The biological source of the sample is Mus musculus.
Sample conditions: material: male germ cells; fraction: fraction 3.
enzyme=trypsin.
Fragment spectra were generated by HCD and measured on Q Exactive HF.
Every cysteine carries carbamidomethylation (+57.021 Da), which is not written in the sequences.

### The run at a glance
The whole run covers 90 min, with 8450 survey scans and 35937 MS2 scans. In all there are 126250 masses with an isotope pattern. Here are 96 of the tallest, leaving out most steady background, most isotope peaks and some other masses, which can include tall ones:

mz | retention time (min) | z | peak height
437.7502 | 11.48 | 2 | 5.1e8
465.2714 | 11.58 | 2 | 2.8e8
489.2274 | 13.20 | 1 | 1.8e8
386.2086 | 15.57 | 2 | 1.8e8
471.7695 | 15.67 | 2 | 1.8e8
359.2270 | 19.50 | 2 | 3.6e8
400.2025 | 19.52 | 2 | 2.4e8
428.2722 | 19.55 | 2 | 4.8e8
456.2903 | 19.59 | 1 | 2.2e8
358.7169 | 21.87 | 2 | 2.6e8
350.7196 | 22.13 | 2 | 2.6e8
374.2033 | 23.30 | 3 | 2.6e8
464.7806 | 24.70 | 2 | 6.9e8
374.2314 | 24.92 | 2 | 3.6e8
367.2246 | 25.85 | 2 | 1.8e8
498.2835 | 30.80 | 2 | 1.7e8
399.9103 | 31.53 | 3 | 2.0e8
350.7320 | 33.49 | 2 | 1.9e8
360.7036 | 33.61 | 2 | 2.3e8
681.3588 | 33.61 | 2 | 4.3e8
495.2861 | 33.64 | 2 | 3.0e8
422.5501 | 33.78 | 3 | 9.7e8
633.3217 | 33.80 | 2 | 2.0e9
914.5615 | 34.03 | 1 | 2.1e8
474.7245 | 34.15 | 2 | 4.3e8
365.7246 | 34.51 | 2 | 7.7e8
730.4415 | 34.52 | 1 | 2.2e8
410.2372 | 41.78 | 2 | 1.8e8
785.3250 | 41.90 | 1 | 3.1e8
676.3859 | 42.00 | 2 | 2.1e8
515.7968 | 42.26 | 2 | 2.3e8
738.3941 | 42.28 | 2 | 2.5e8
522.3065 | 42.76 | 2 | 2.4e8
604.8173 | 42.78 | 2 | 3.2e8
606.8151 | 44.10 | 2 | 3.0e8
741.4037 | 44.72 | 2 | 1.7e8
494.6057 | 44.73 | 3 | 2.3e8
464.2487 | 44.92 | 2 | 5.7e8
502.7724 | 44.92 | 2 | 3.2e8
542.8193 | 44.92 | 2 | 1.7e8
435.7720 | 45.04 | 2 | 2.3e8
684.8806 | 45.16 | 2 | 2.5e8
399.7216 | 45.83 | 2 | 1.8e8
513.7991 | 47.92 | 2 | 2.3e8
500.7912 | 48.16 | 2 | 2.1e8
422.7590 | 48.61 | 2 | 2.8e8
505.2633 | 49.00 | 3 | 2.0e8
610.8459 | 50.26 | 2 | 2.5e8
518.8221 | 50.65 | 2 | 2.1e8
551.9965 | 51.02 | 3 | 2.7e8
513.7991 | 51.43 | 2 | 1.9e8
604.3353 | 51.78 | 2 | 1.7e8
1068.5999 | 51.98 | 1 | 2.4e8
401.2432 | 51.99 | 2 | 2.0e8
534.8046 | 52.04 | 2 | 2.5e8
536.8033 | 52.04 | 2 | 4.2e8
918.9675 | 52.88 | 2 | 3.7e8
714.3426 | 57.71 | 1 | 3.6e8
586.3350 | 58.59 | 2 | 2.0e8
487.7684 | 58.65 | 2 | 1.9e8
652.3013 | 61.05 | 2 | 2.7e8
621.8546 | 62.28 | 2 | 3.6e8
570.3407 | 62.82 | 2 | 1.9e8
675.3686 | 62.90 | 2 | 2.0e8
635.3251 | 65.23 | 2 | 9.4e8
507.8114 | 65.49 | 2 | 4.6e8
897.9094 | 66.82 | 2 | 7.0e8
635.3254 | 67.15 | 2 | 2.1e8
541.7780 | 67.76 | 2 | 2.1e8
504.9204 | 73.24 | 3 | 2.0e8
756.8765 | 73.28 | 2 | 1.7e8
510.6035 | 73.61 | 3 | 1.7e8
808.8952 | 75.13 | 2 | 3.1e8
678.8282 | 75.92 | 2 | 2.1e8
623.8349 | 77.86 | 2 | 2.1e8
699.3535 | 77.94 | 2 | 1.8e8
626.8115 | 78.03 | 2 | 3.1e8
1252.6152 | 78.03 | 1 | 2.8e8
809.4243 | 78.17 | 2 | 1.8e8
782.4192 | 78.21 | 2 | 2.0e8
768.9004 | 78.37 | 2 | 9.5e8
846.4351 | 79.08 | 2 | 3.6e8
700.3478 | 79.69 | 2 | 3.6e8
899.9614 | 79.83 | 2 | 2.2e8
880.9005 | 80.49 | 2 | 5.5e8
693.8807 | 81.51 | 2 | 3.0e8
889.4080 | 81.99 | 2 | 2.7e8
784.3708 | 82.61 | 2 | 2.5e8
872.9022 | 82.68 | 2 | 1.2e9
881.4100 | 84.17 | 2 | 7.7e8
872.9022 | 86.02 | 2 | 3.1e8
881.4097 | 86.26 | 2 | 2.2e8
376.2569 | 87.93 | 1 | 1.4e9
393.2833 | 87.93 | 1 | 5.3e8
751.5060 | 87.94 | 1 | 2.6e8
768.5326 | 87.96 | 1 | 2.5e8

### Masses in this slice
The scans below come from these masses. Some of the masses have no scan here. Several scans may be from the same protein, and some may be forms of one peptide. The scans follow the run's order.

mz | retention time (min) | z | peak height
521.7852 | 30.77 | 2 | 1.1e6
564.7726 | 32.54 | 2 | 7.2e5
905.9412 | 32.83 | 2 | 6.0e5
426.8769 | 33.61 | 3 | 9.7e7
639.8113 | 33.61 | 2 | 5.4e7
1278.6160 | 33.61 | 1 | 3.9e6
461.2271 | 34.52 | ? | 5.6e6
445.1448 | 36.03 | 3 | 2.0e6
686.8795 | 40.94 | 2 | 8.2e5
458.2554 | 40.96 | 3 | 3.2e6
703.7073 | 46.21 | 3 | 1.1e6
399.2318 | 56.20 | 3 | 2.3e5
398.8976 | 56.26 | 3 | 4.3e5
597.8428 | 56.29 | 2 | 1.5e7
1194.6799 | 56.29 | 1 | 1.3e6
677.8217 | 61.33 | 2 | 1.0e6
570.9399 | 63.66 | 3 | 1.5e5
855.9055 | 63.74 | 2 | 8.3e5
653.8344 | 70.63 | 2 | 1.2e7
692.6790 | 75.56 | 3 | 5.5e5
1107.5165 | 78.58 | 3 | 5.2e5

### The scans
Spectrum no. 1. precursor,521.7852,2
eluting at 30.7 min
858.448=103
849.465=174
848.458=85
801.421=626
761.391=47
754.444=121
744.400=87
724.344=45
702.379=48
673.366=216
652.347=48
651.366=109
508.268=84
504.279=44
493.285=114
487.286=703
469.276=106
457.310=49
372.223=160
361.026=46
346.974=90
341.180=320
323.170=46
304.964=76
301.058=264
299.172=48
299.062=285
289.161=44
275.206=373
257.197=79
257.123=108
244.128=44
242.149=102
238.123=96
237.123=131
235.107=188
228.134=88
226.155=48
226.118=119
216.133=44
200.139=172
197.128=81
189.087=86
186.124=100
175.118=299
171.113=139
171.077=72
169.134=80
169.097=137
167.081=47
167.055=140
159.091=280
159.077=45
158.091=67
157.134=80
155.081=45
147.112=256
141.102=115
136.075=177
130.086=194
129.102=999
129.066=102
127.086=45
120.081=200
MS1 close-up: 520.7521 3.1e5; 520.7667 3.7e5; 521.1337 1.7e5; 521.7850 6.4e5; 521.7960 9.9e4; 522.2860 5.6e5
Fragment annotation:
* 147.112 = y1 +K
* 275.206 = y2 +K
* 487.286 = y4 +PD
* 673.366 = y5 +W
* 744.400 = y6 +A
* 801.421 = y7 +G
* 129.066 = b2 +GA
* 242.149 = b3 +I
* 299.172 = b4 +G
* 129.102 = y1-H2O
* 130.086 = y1-NH3
* 257.197 = y2-H2O
* 372.223 = y3-H2O
* 469.276 = y4-H2O
* 341.180 = internal PDK
* 159.091 = immonium W
Leading candidate: GAIGAWPDKK, 99%
Source protein: Calmodulin-regulated spectrin-associated protein 1 (Camsap1, A2AHC3)

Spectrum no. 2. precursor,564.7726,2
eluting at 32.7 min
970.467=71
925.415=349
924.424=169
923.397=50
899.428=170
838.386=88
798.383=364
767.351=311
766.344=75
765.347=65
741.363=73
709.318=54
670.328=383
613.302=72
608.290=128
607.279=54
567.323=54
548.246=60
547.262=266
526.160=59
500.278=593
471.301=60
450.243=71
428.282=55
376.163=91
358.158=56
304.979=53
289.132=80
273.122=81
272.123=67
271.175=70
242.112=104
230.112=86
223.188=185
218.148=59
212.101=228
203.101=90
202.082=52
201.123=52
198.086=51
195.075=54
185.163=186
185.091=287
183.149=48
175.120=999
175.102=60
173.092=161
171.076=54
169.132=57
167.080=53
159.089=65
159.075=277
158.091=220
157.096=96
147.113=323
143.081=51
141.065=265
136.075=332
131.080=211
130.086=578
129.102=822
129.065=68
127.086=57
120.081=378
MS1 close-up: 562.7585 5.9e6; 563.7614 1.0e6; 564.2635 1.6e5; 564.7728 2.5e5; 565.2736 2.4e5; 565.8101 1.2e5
Fragment annotation:
* 175.120 = y1 +R
* 450.243 = y3 +FQ
* 613.302 = y4 +Y
* 670.328 = y5 +G
* 741.363 = y6 +A
* 798.383 = y7 +G
* 899.428 = y8 +T
* 970.467 = y9 +A
* 159.075 = b2 +GT
* 230.112 = b3 +A
* 158.091 = y1-NH3
* 141.065 = b2-H2O
* 212.101 = b3-H2O
* 131.080 = a2
* 120.081 = immonium F
* 136.075 = immonium Y
Leading candidate: GTATGAGYFQR, 99%
Source protein: Transmembrane protein 254 (Tmem254, P0DN89)

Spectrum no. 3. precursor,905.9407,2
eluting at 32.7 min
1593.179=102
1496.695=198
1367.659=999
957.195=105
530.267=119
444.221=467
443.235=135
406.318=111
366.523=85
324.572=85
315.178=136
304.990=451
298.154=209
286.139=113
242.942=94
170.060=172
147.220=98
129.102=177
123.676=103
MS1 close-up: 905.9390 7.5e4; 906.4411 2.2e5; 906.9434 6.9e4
Fragment annotation:
* 443.235 = y5
* 530.267 = y6 +S
* 1367.659 = y15
* 1496.695 = y16 +E
* 315.178 = b2 +WK
* 444.221 = b3 +E
* 298.154 = b2-NH3
Leading candidate: WKEPGSSGPQNLSGPGGR, 60%
Source protein: Nonsense-mediated mRNA decay factor SMG9 (Smg9, Q9DB90), if the peptide is right

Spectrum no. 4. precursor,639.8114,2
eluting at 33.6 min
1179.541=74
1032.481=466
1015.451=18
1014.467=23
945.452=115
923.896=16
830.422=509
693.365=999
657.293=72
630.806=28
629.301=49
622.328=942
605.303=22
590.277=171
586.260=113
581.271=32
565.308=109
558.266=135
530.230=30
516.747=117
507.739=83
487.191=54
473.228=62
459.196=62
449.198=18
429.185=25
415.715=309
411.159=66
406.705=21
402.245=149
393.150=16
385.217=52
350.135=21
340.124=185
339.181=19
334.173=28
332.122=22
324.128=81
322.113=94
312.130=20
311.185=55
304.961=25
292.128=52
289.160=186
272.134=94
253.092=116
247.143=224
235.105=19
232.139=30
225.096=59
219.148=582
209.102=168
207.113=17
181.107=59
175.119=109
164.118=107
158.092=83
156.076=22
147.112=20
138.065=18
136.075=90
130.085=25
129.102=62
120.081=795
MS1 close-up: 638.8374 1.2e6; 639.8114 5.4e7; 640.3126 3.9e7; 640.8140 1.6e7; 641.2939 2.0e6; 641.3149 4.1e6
Fragment annotation:
* 175.119 = y1 +R
* 232.139 = y2 +G
* 289.160 = y3 +G
* 402.245 = y4 +L
* 565.308 = y5 +Y
* 622.328 = y6 +G
* 693.365 = y7 +A
* 830.422 = y8 +H
* 415.715 = y8 2+
* 945.452 = y9 +D
* 473.228 = y9 2+
* 1032.481 = y10 +S
* 516.747 = y10 2+
* 1179.541 = y11 +F
* 590.277 = y11 2+
* 247.143 = b2 +VF
* 334.173 = b3 +S
* 449.198 = b4 +D
* 586.260 = b5 +H
* 657.293 = b6 +A
* 158.092 = y1-NH3
* 272.134 = y3-NH3
* 385.217 = y4-NH3
* 605.303 = y6-NH3
* 1014.467 = y10-H2O
* 1015.451 = y10-NH3
* 507.739 = y10-H2O 2+
* 581.271 = y11-H2O 2+
* 219.148 = a2
* 558.266 = a5
* 629.301 = a6
* 630.806 = precursor-H2O 2+
* 181.107 = internal HA-CO
* 207.113 = internal FS-CO
* 209.102 = internal HA
* 225.096 = internal DH-CO
* 235.105 = internal FS
* 253.092 = internal DH
* 292.128 = internal AGY
* 322.113 = internal SDH-H2O
* 324.128 = internal DHA
* 332.122 = internal FSD-H2O
* 340.124 = internal SDH
* 350.135 = internal FSD
* 411.159 = internal SDHA
* 429.185 = internal HAGY
* 487.191 = internal FSDH
* 120.081 = immonium F
* 136.075 = immonium Y
Leading candidate: VFSDHAGYLGGR, 99%
Source protein: RNA-binding motif protein, Y chromosome, family 9 (Rbmyf9, Q60990) (or a close relative)

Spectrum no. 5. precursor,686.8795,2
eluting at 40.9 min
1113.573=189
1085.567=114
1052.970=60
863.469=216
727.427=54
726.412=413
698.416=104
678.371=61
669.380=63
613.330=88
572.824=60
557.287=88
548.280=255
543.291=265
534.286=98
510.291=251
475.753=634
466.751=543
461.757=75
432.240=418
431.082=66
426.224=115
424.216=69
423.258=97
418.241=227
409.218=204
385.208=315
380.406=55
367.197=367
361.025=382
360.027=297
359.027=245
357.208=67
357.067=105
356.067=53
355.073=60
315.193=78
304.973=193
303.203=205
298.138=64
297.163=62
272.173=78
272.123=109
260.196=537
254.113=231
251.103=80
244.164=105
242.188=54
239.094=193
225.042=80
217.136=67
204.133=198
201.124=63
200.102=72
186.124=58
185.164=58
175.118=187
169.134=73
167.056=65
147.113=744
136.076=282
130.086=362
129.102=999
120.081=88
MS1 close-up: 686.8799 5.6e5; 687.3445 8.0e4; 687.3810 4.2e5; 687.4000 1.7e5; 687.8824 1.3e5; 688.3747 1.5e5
Fragment annotation:
* 147.113 = y1 +K
* 260.196 = y2 +L
* 423.258 = y3 +Y
* 510.291 = y4 +S
* 572.824 = y9 2+
* 613.330 = b5
* 726.412 = b6 +L
* 863.469 = b7 +H
* 432.240 = b7 2+
* 475.753 = b8 2+ +S
* 1113.573 = b9 +Y
* 557.287 = b9 2+
* 129.102 = y1-H2O
* 130.086 = y1-NH3
* 242.188 = y2-H2O
* 466.751 = b8-H2O 2+
* 548.280 = b9-H2O 2+
* 201.124 = a2
* 698.416 = a6
* 1085.567 = a9
* 678.371 = precursor-NH3 2+
* 251.103 = internal SY
* 136.076 = immonium Y
Leading candidate: IDREVLHSYLK, 99%
Source protein: Mitochondrial-processing peptidase subunit alpha (Pmpca, Q9DC61)

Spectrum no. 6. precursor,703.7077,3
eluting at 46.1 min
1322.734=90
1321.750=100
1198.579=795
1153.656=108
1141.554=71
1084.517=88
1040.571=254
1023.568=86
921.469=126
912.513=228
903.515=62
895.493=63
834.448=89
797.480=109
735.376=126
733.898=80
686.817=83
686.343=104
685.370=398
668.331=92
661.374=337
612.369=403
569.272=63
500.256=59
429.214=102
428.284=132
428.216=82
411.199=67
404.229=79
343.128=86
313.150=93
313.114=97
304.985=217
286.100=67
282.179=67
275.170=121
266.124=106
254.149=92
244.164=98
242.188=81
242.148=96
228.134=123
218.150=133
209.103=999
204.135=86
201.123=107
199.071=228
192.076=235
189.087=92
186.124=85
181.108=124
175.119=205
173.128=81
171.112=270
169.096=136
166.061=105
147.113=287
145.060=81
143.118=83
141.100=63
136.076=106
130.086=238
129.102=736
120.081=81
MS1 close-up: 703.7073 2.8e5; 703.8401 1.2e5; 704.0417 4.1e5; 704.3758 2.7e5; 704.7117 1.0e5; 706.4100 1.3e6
Fragment annotation:
* 147.113 = y1 +K
* 218.150 = y2 +A
* 428.284 = y4 +PL
* 612.369 = y6 +PS
* 797.480 = y8 +GK
* 912.513 = y9 +D
* 1040.571 = y10 +Q
* 1153.656 = y11 +L
* 1321.750 = y13 +PA
* 661.374 = y13 2+
* 171.112 = b2 +LG
* 228.134 = b3 +G
* 129.102 = y1-H2O
* 130.086 = y1-NH3
* 201.123 = y2-NH3
* 895.493 = y9-NH3
* 143.118 = a2
* 282.179 = internal PAL
* 313.150 = internal GSPA
* 428.216 = internal ALQD
Leading candidate: LGGSESIGSPALQDGKPSPLAK, 99%
Source protein: NEDD4-binding protein 2-like 2 (N4bp2l2, Q8JZS6)

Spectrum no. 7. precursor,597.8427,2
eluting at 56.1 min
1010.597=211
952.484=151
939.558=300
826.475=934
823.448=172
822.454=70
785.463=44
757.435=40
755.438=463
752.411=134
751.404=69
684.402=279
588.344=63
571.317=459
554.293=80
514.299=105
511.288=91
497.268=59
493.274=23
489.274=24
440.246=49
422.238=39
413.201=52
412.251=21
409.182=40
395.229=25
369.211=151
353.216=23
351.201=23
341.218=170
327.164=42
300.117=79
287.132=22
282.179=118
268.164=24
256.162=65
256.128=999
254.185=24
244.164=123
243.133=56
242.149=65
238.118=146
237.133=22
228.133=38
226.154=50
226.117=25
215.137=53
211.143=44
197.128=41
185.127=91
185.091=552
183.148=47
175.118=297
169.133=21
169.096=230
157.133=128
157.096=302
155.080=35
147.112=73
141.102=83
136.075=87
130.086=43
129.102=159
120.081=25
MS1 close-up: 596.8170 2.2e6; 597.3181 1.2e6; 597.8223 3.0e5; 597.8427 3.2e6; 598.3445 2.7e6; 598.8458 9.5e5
Fragment annotation:
* 175.118 = y1 +R
* 514.299 = y4 +PIE
* 571.317 = y5 +G
* 684.402 = y6 +L
* 755.438 = y7 +A
* 826.475 = y8 +A
* 939.558 = y9 +I
* 1010.597 = y10 +A
* 185.091 = b2 +SP
* 256.128 = b3 +A
* 369.211 = b4 +I
* 440.246 = b5 +A
* 511.288 = b6 +A
* 287.132 = y2-NH3
* 497.268 = y4-NH3
* 554.293 = y5-NH3
* 238.118 = b3-H2O
* 351.201 = b4-H2O
* 422.238 = b5-H2O
* 493.274 = b6-H2O
* 157.096 = a2
* 228.133 = a3
* 341.218 = a4
* 412.251 = a5
* 141.102 = internal PA-CO
* 155.080 = internal GP
* 157.133 = internal AI-CO
* 169.096 = internal PA
* 183.148 = internal PI-CO
* 185.127 = internal AI
* 211.143 = internal PI
* 215.137 = internal IE-CO
* 242.149 = internal ALG
* 243.133 = internal IE
* 268.164 = internal LGP
* 282.179 = internal PAI
* 353.216 = internal PAIA
Leading candidate: SPAIAALGPIER, 99%
Source protein: Mitochondrial-processing peptidase subunit beta (Pmpcb, Q9CXT8)

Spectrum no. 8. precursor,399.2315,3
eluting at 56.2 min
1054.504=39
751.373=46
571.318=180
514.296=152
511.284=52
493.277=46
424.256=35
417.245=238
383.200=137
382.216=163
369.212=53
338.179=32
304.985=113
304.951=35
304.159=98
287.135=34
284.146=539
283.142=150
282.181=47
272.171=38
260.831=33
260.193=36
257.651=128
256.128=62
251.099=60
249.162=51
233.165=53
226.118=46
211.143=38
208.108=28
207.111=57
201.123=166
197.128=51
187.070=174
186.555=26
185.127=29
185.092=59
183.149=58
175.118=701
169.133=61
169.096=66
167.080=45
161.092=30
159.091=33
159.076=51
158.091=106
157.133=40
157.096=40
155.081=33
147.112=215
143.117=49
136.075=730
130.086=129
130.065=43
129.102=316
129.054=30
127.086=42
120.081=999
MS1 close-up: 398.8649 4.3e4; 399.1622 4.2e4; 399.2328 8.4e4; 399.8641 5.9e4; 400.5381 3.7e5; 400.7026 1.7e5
Fragment annotation:
* 175.118 = y1 +R
* 304.159 = y2 +E
* 417.245 = y3 +I
* 514.296 = y4 +P
* 257.651 = y4 2+
* 571.318 = y5 +G
* 185.092 = b2 +SP
* 256.128 = b3 +A
* 369.212 = b4 +I
* 511.284 = b6 +AA
* 158.091 = y1-NH3
* 287.135 = y2-NH3
* 167.080 = b2-H2O
* 493.277 = b6-H2O
* 157.096 = a2
* 282.181 = internal PAI
* 424.256 = internal PAIAA
Leading candidate: SPAIAALGPIER with an M+1 precursor, 99%
Source protein: Mitochondrial-processing peptidase subunit beta (Pmpcb, Q9CXT8)

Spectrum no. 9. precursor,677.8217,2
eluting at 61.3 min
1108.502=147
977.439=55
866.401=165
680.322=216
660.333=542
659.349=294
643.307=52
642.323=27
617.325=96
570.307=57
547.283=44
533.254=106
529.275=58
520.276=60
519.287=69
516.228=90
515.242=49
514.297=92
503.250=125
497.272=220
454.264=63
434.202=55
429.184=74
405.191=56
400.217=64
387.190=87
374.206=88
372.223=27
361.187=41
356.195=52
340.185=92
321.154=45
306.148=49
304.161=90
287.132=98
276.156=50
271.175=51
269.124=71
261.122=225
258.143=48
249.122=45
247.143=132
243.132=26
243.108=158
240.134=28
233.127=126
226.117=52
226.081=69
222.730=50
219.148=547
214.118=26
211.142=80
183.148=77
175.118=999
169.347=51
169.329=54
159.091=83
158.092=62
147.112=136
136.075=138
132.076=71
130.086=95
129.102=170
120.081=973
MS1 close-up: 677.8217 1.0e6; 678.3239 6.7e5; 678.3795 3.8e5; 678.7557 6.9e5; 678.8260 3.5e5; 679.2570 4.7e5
Fragment annotation:
* 147.112 = y1 +K
* 276.156 = y2 +E
* 533.254 = y4 +QE
* 680.322 = y5 +F
* 866.401 = y6 +W
* 1108.502 = y8 +NQ
* 247.143 = b2 +FV
* 361.187 = b3 +N
* 129.102 = y1-H2O
* 130.086 = y1-NH3
* 258.143 = y2-H2O
* 387.190 = y3-H2O
* 515.242 = y4-H2O
* 516.228 = y4-NH3
* 977.439 = y7-NH3
* 219.148 = a2
* 429.184 = internal NQW
* 120.081 = immonium F
* 159.091 = immonium W
Leading candidate: FVNQWFQEEK, 99%
Source protein: NEDD4-binding protein 2-like 2 (N4bp2l2, Q8JZS6)

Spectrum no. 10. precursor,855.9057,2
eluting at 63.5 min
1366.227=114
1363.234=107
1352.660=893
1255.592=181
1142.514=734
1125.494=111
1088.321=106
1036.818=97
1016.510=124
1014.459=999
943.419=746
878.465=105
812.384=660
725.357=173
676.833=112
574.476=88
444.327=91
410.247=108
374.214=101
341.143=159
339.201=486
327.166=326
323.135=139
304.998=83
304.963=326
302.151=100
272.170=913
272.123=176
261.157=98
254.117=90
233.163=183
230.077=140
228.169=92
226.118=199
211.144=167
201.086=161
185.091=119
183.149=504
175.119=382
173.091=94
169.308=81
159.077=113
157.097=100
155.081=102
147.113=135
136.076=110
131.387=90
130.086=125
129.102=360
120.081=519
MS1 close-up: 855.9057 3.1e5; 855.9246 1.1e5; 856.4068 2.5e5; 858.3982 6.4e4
Fragment annotation:
* 175.119 = y1 +R
* 374.214 = y4 +AAG
* 725.357 = y7 +SYT
* 812.384 = y8 +S
* 943.419 = y9 +M
* 1014.459 = y10 +A
* 1142.514 = y11 +Q
* 1255.592 = y12 +L
* 1352.660 = y13 +P
* 676.833 = y13 2+
* 201.086 = b2 +EA
* 272.123 = b3 +A
* 1125.494 = y11-NH3
* 254.117 = b3-H2O
* 341.143 = b4-H2O
* 173.091 = a2
* 157.097 = internal SP-CO
* 159.077 = internal AS
* 183.149 = internal PL-CO
* 185.091 = internal SP
* 211.144 = internal PL
* 327.166 = internal AASP
* 339.201 = internal PLQ
* 136.076 = immonium Y
Leading candidate: EAASPLQAMSSYTAAGR, 99%
Source protein: Neurolysin, mitochondrial (Nln, Q91YP2)

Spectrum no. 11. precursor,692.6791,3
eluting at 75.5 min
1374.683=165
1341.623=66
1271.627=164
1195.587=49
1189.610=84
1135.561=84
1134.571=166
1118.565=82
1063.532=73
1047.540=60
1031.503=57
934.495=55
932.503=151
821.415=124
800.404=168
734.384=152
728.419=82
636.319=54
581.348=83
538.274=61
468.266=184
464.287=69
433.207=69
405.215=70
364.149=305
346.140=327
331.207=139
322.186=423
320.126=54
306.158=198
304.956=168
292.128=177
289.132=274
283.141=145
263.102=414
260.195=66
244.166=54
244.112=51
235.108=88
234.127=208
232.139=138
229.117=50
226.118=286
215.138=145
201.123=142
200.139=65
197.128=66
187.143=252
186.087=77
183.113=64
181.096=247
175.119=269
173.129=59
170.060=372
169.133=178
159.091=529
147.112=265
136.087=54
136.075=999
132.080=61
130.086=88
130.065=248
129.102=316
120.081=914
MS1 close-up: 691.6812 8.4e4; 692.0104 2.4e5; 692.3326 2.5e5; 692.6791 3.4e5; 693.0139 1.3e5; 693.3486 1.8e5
Fragment annotation:
* 175.119 = y1 +R
* 232.139 = y2 +G
* 331.207 = y3 +V
* 468.266 = y4 +H
* 581.348 = y5 +L
* 728.419 = y6 +F
* 932.503 = y8 +GF
* 1047.540 = y9 +D
* 1118.565 = y10 +A
* 1189.610 = y11 +A
* 1374.683 = y13 +GQ
* 800.404 = y15 2+ +PQ
* 263.102 = b2 +FD
* 364.149 = b3 +T
* 346.140 = b3-H2O
* 235.108 = a2
* 283.141 = internal PQG
* 120.081 = immonium F
Leading candidate: FDTLPQGQAADGFFLHVGR, 99%
Source protein: Calmodulin-regulated spectrin-associated protein 1 (Camsap1, A2AHC3)

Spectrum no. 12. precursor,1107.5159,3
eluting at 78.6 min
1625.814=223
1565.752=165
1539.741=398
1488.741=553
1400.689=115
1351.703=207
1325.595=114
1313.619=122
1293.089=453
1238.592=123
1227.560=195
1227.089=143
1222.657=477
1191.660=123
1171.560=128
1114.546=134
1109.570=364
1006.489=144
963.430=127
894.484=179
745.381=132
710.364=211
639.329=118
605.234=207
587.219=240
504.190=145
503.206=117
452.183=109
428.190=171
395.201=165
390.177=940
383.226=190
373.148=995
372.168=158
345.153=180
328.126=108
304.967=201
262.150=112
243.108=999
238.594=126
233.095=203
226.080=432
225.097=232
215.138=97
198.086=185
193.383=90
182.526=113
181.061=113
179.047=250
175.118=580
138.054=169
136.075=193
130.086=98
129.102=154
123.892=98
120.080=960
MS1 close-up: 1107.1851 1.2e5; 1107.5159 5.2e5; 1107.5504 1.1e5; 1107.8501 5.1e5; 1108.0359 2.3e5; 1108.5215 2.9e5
Fragment annotation:
* 175.118 = y1 +R
* 395.201 = y3 +GY
* 639.329 = y5 +LM
* 710.364 = y6 +A
* 894.484 = y8 +AI
* 1109.570 = y10 +SQ
* 1222.657 = y11 +L
* 1351.703 = y12 +E
* 1488.741 = y13 +H
* 1625.814 = y14 +H
* 1006.489 = y18 2+
* 1171.560 = y21 2+ +DQS
* 1293.089 = y23 2+ +DQ
* 243.108 = b2 +QN
* 390.177 = b3 +F
* 1227.089 = y22-NH3 2+
* 225.097 = b2-H2O
* 226.080 = b2-NH3
* 372.168 = b3-H2O
* 373.148 = b3-NH3
* 503.206 = b4-H2O
* 504.190 = b4-NH3
* 605.234 = b5-NH3
* 215.138 = internal TI
* 233.095 = internal MT
* 120.080 = immonium F
* 136.075 = immonium Y
Leading candidate: QNFMTIDQDQSGTVEHHELSQAIALMGYR with an M+1 precursor, 99%
Source protein: Grancalcin (Gca, Q8VC88)

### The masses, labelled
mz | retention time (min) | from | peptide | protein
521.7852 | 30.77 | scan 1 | GAIGAWPDKK | Camsap1
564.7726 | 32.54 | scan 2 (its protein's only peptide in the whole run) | GTATGAGYFQR | Tmem254 (rests on one peptide)
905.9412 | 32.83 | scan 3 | WKEPGSSGPQNLSGPGGR (uncertain) | Smg9, if the peptide is right
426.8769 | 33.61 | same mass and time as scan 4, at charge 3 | VFSDHAGYLGGR | Rbmyf9 (or a close relative)
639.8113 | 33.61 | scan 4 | VFSDHAGYLGGR | Rbmyf9 (or a close relative)
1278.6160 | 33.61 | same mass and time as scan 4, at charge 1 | VFSDHAGYLGGR | Rbmyf9 (or a close relative)
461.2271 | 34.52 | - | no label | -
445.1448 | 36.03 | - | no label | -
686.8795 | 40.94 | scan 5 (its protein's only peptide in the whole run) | IDREVLHSYLK | Pmpca (rests on one peptide)
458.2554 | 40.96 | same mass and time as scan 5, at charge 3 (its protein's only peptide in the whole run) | IDREVLHSYLK | Pmpca (rests on one peptide)
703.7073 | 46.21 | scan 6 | LGGSESIGSPALQDGKPSPLAK | N4bp2l2
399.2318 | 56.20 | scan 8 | SPAIAALGPIER with an M+1 precursor | Pmpcb
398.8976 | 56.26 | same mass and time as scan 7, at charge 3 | SPAIAALGPIER | Pmpcb
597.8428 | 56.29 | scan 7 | SPAIAALGPIER | Pmpcb
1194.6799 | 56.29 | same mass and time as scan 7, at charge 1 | SPAIAALGPIER | Pmpcb
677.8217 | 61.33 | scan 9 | FVNQWFQEEK | N4bp2l2
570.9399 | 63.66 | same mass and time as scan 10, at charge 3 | EAASPLQAMSSYTAAGR | Nln
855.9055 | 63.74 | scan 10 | EAASPLQAMSSYTAAGR | Nln
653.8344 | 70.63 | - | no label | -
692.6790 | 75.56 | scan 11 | FDTLPQGQAADGFFLHVGR | Camsap1
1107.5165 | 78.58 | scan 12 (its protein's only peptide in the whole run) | QNFMTIDQDQSGTVEHHELSQAIALMGYR with an M+1 precursor | Gca (rests on one peptide)

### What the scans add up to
- Scans 1 and 11: 2 peptides of Calmodulin-regulated spectrin-associated protein 1 (Camsap1, A2AHC3). These scans cover residues 455-464 and 686-704 of its 1581 residues.
- Scans 6 and 9: 2 peptides of NEDD4-binding protein 2-like 2 (N4bp2l2, Q8JZS6). These scans cover residues 90-111 and 379-388 of its 575 residues.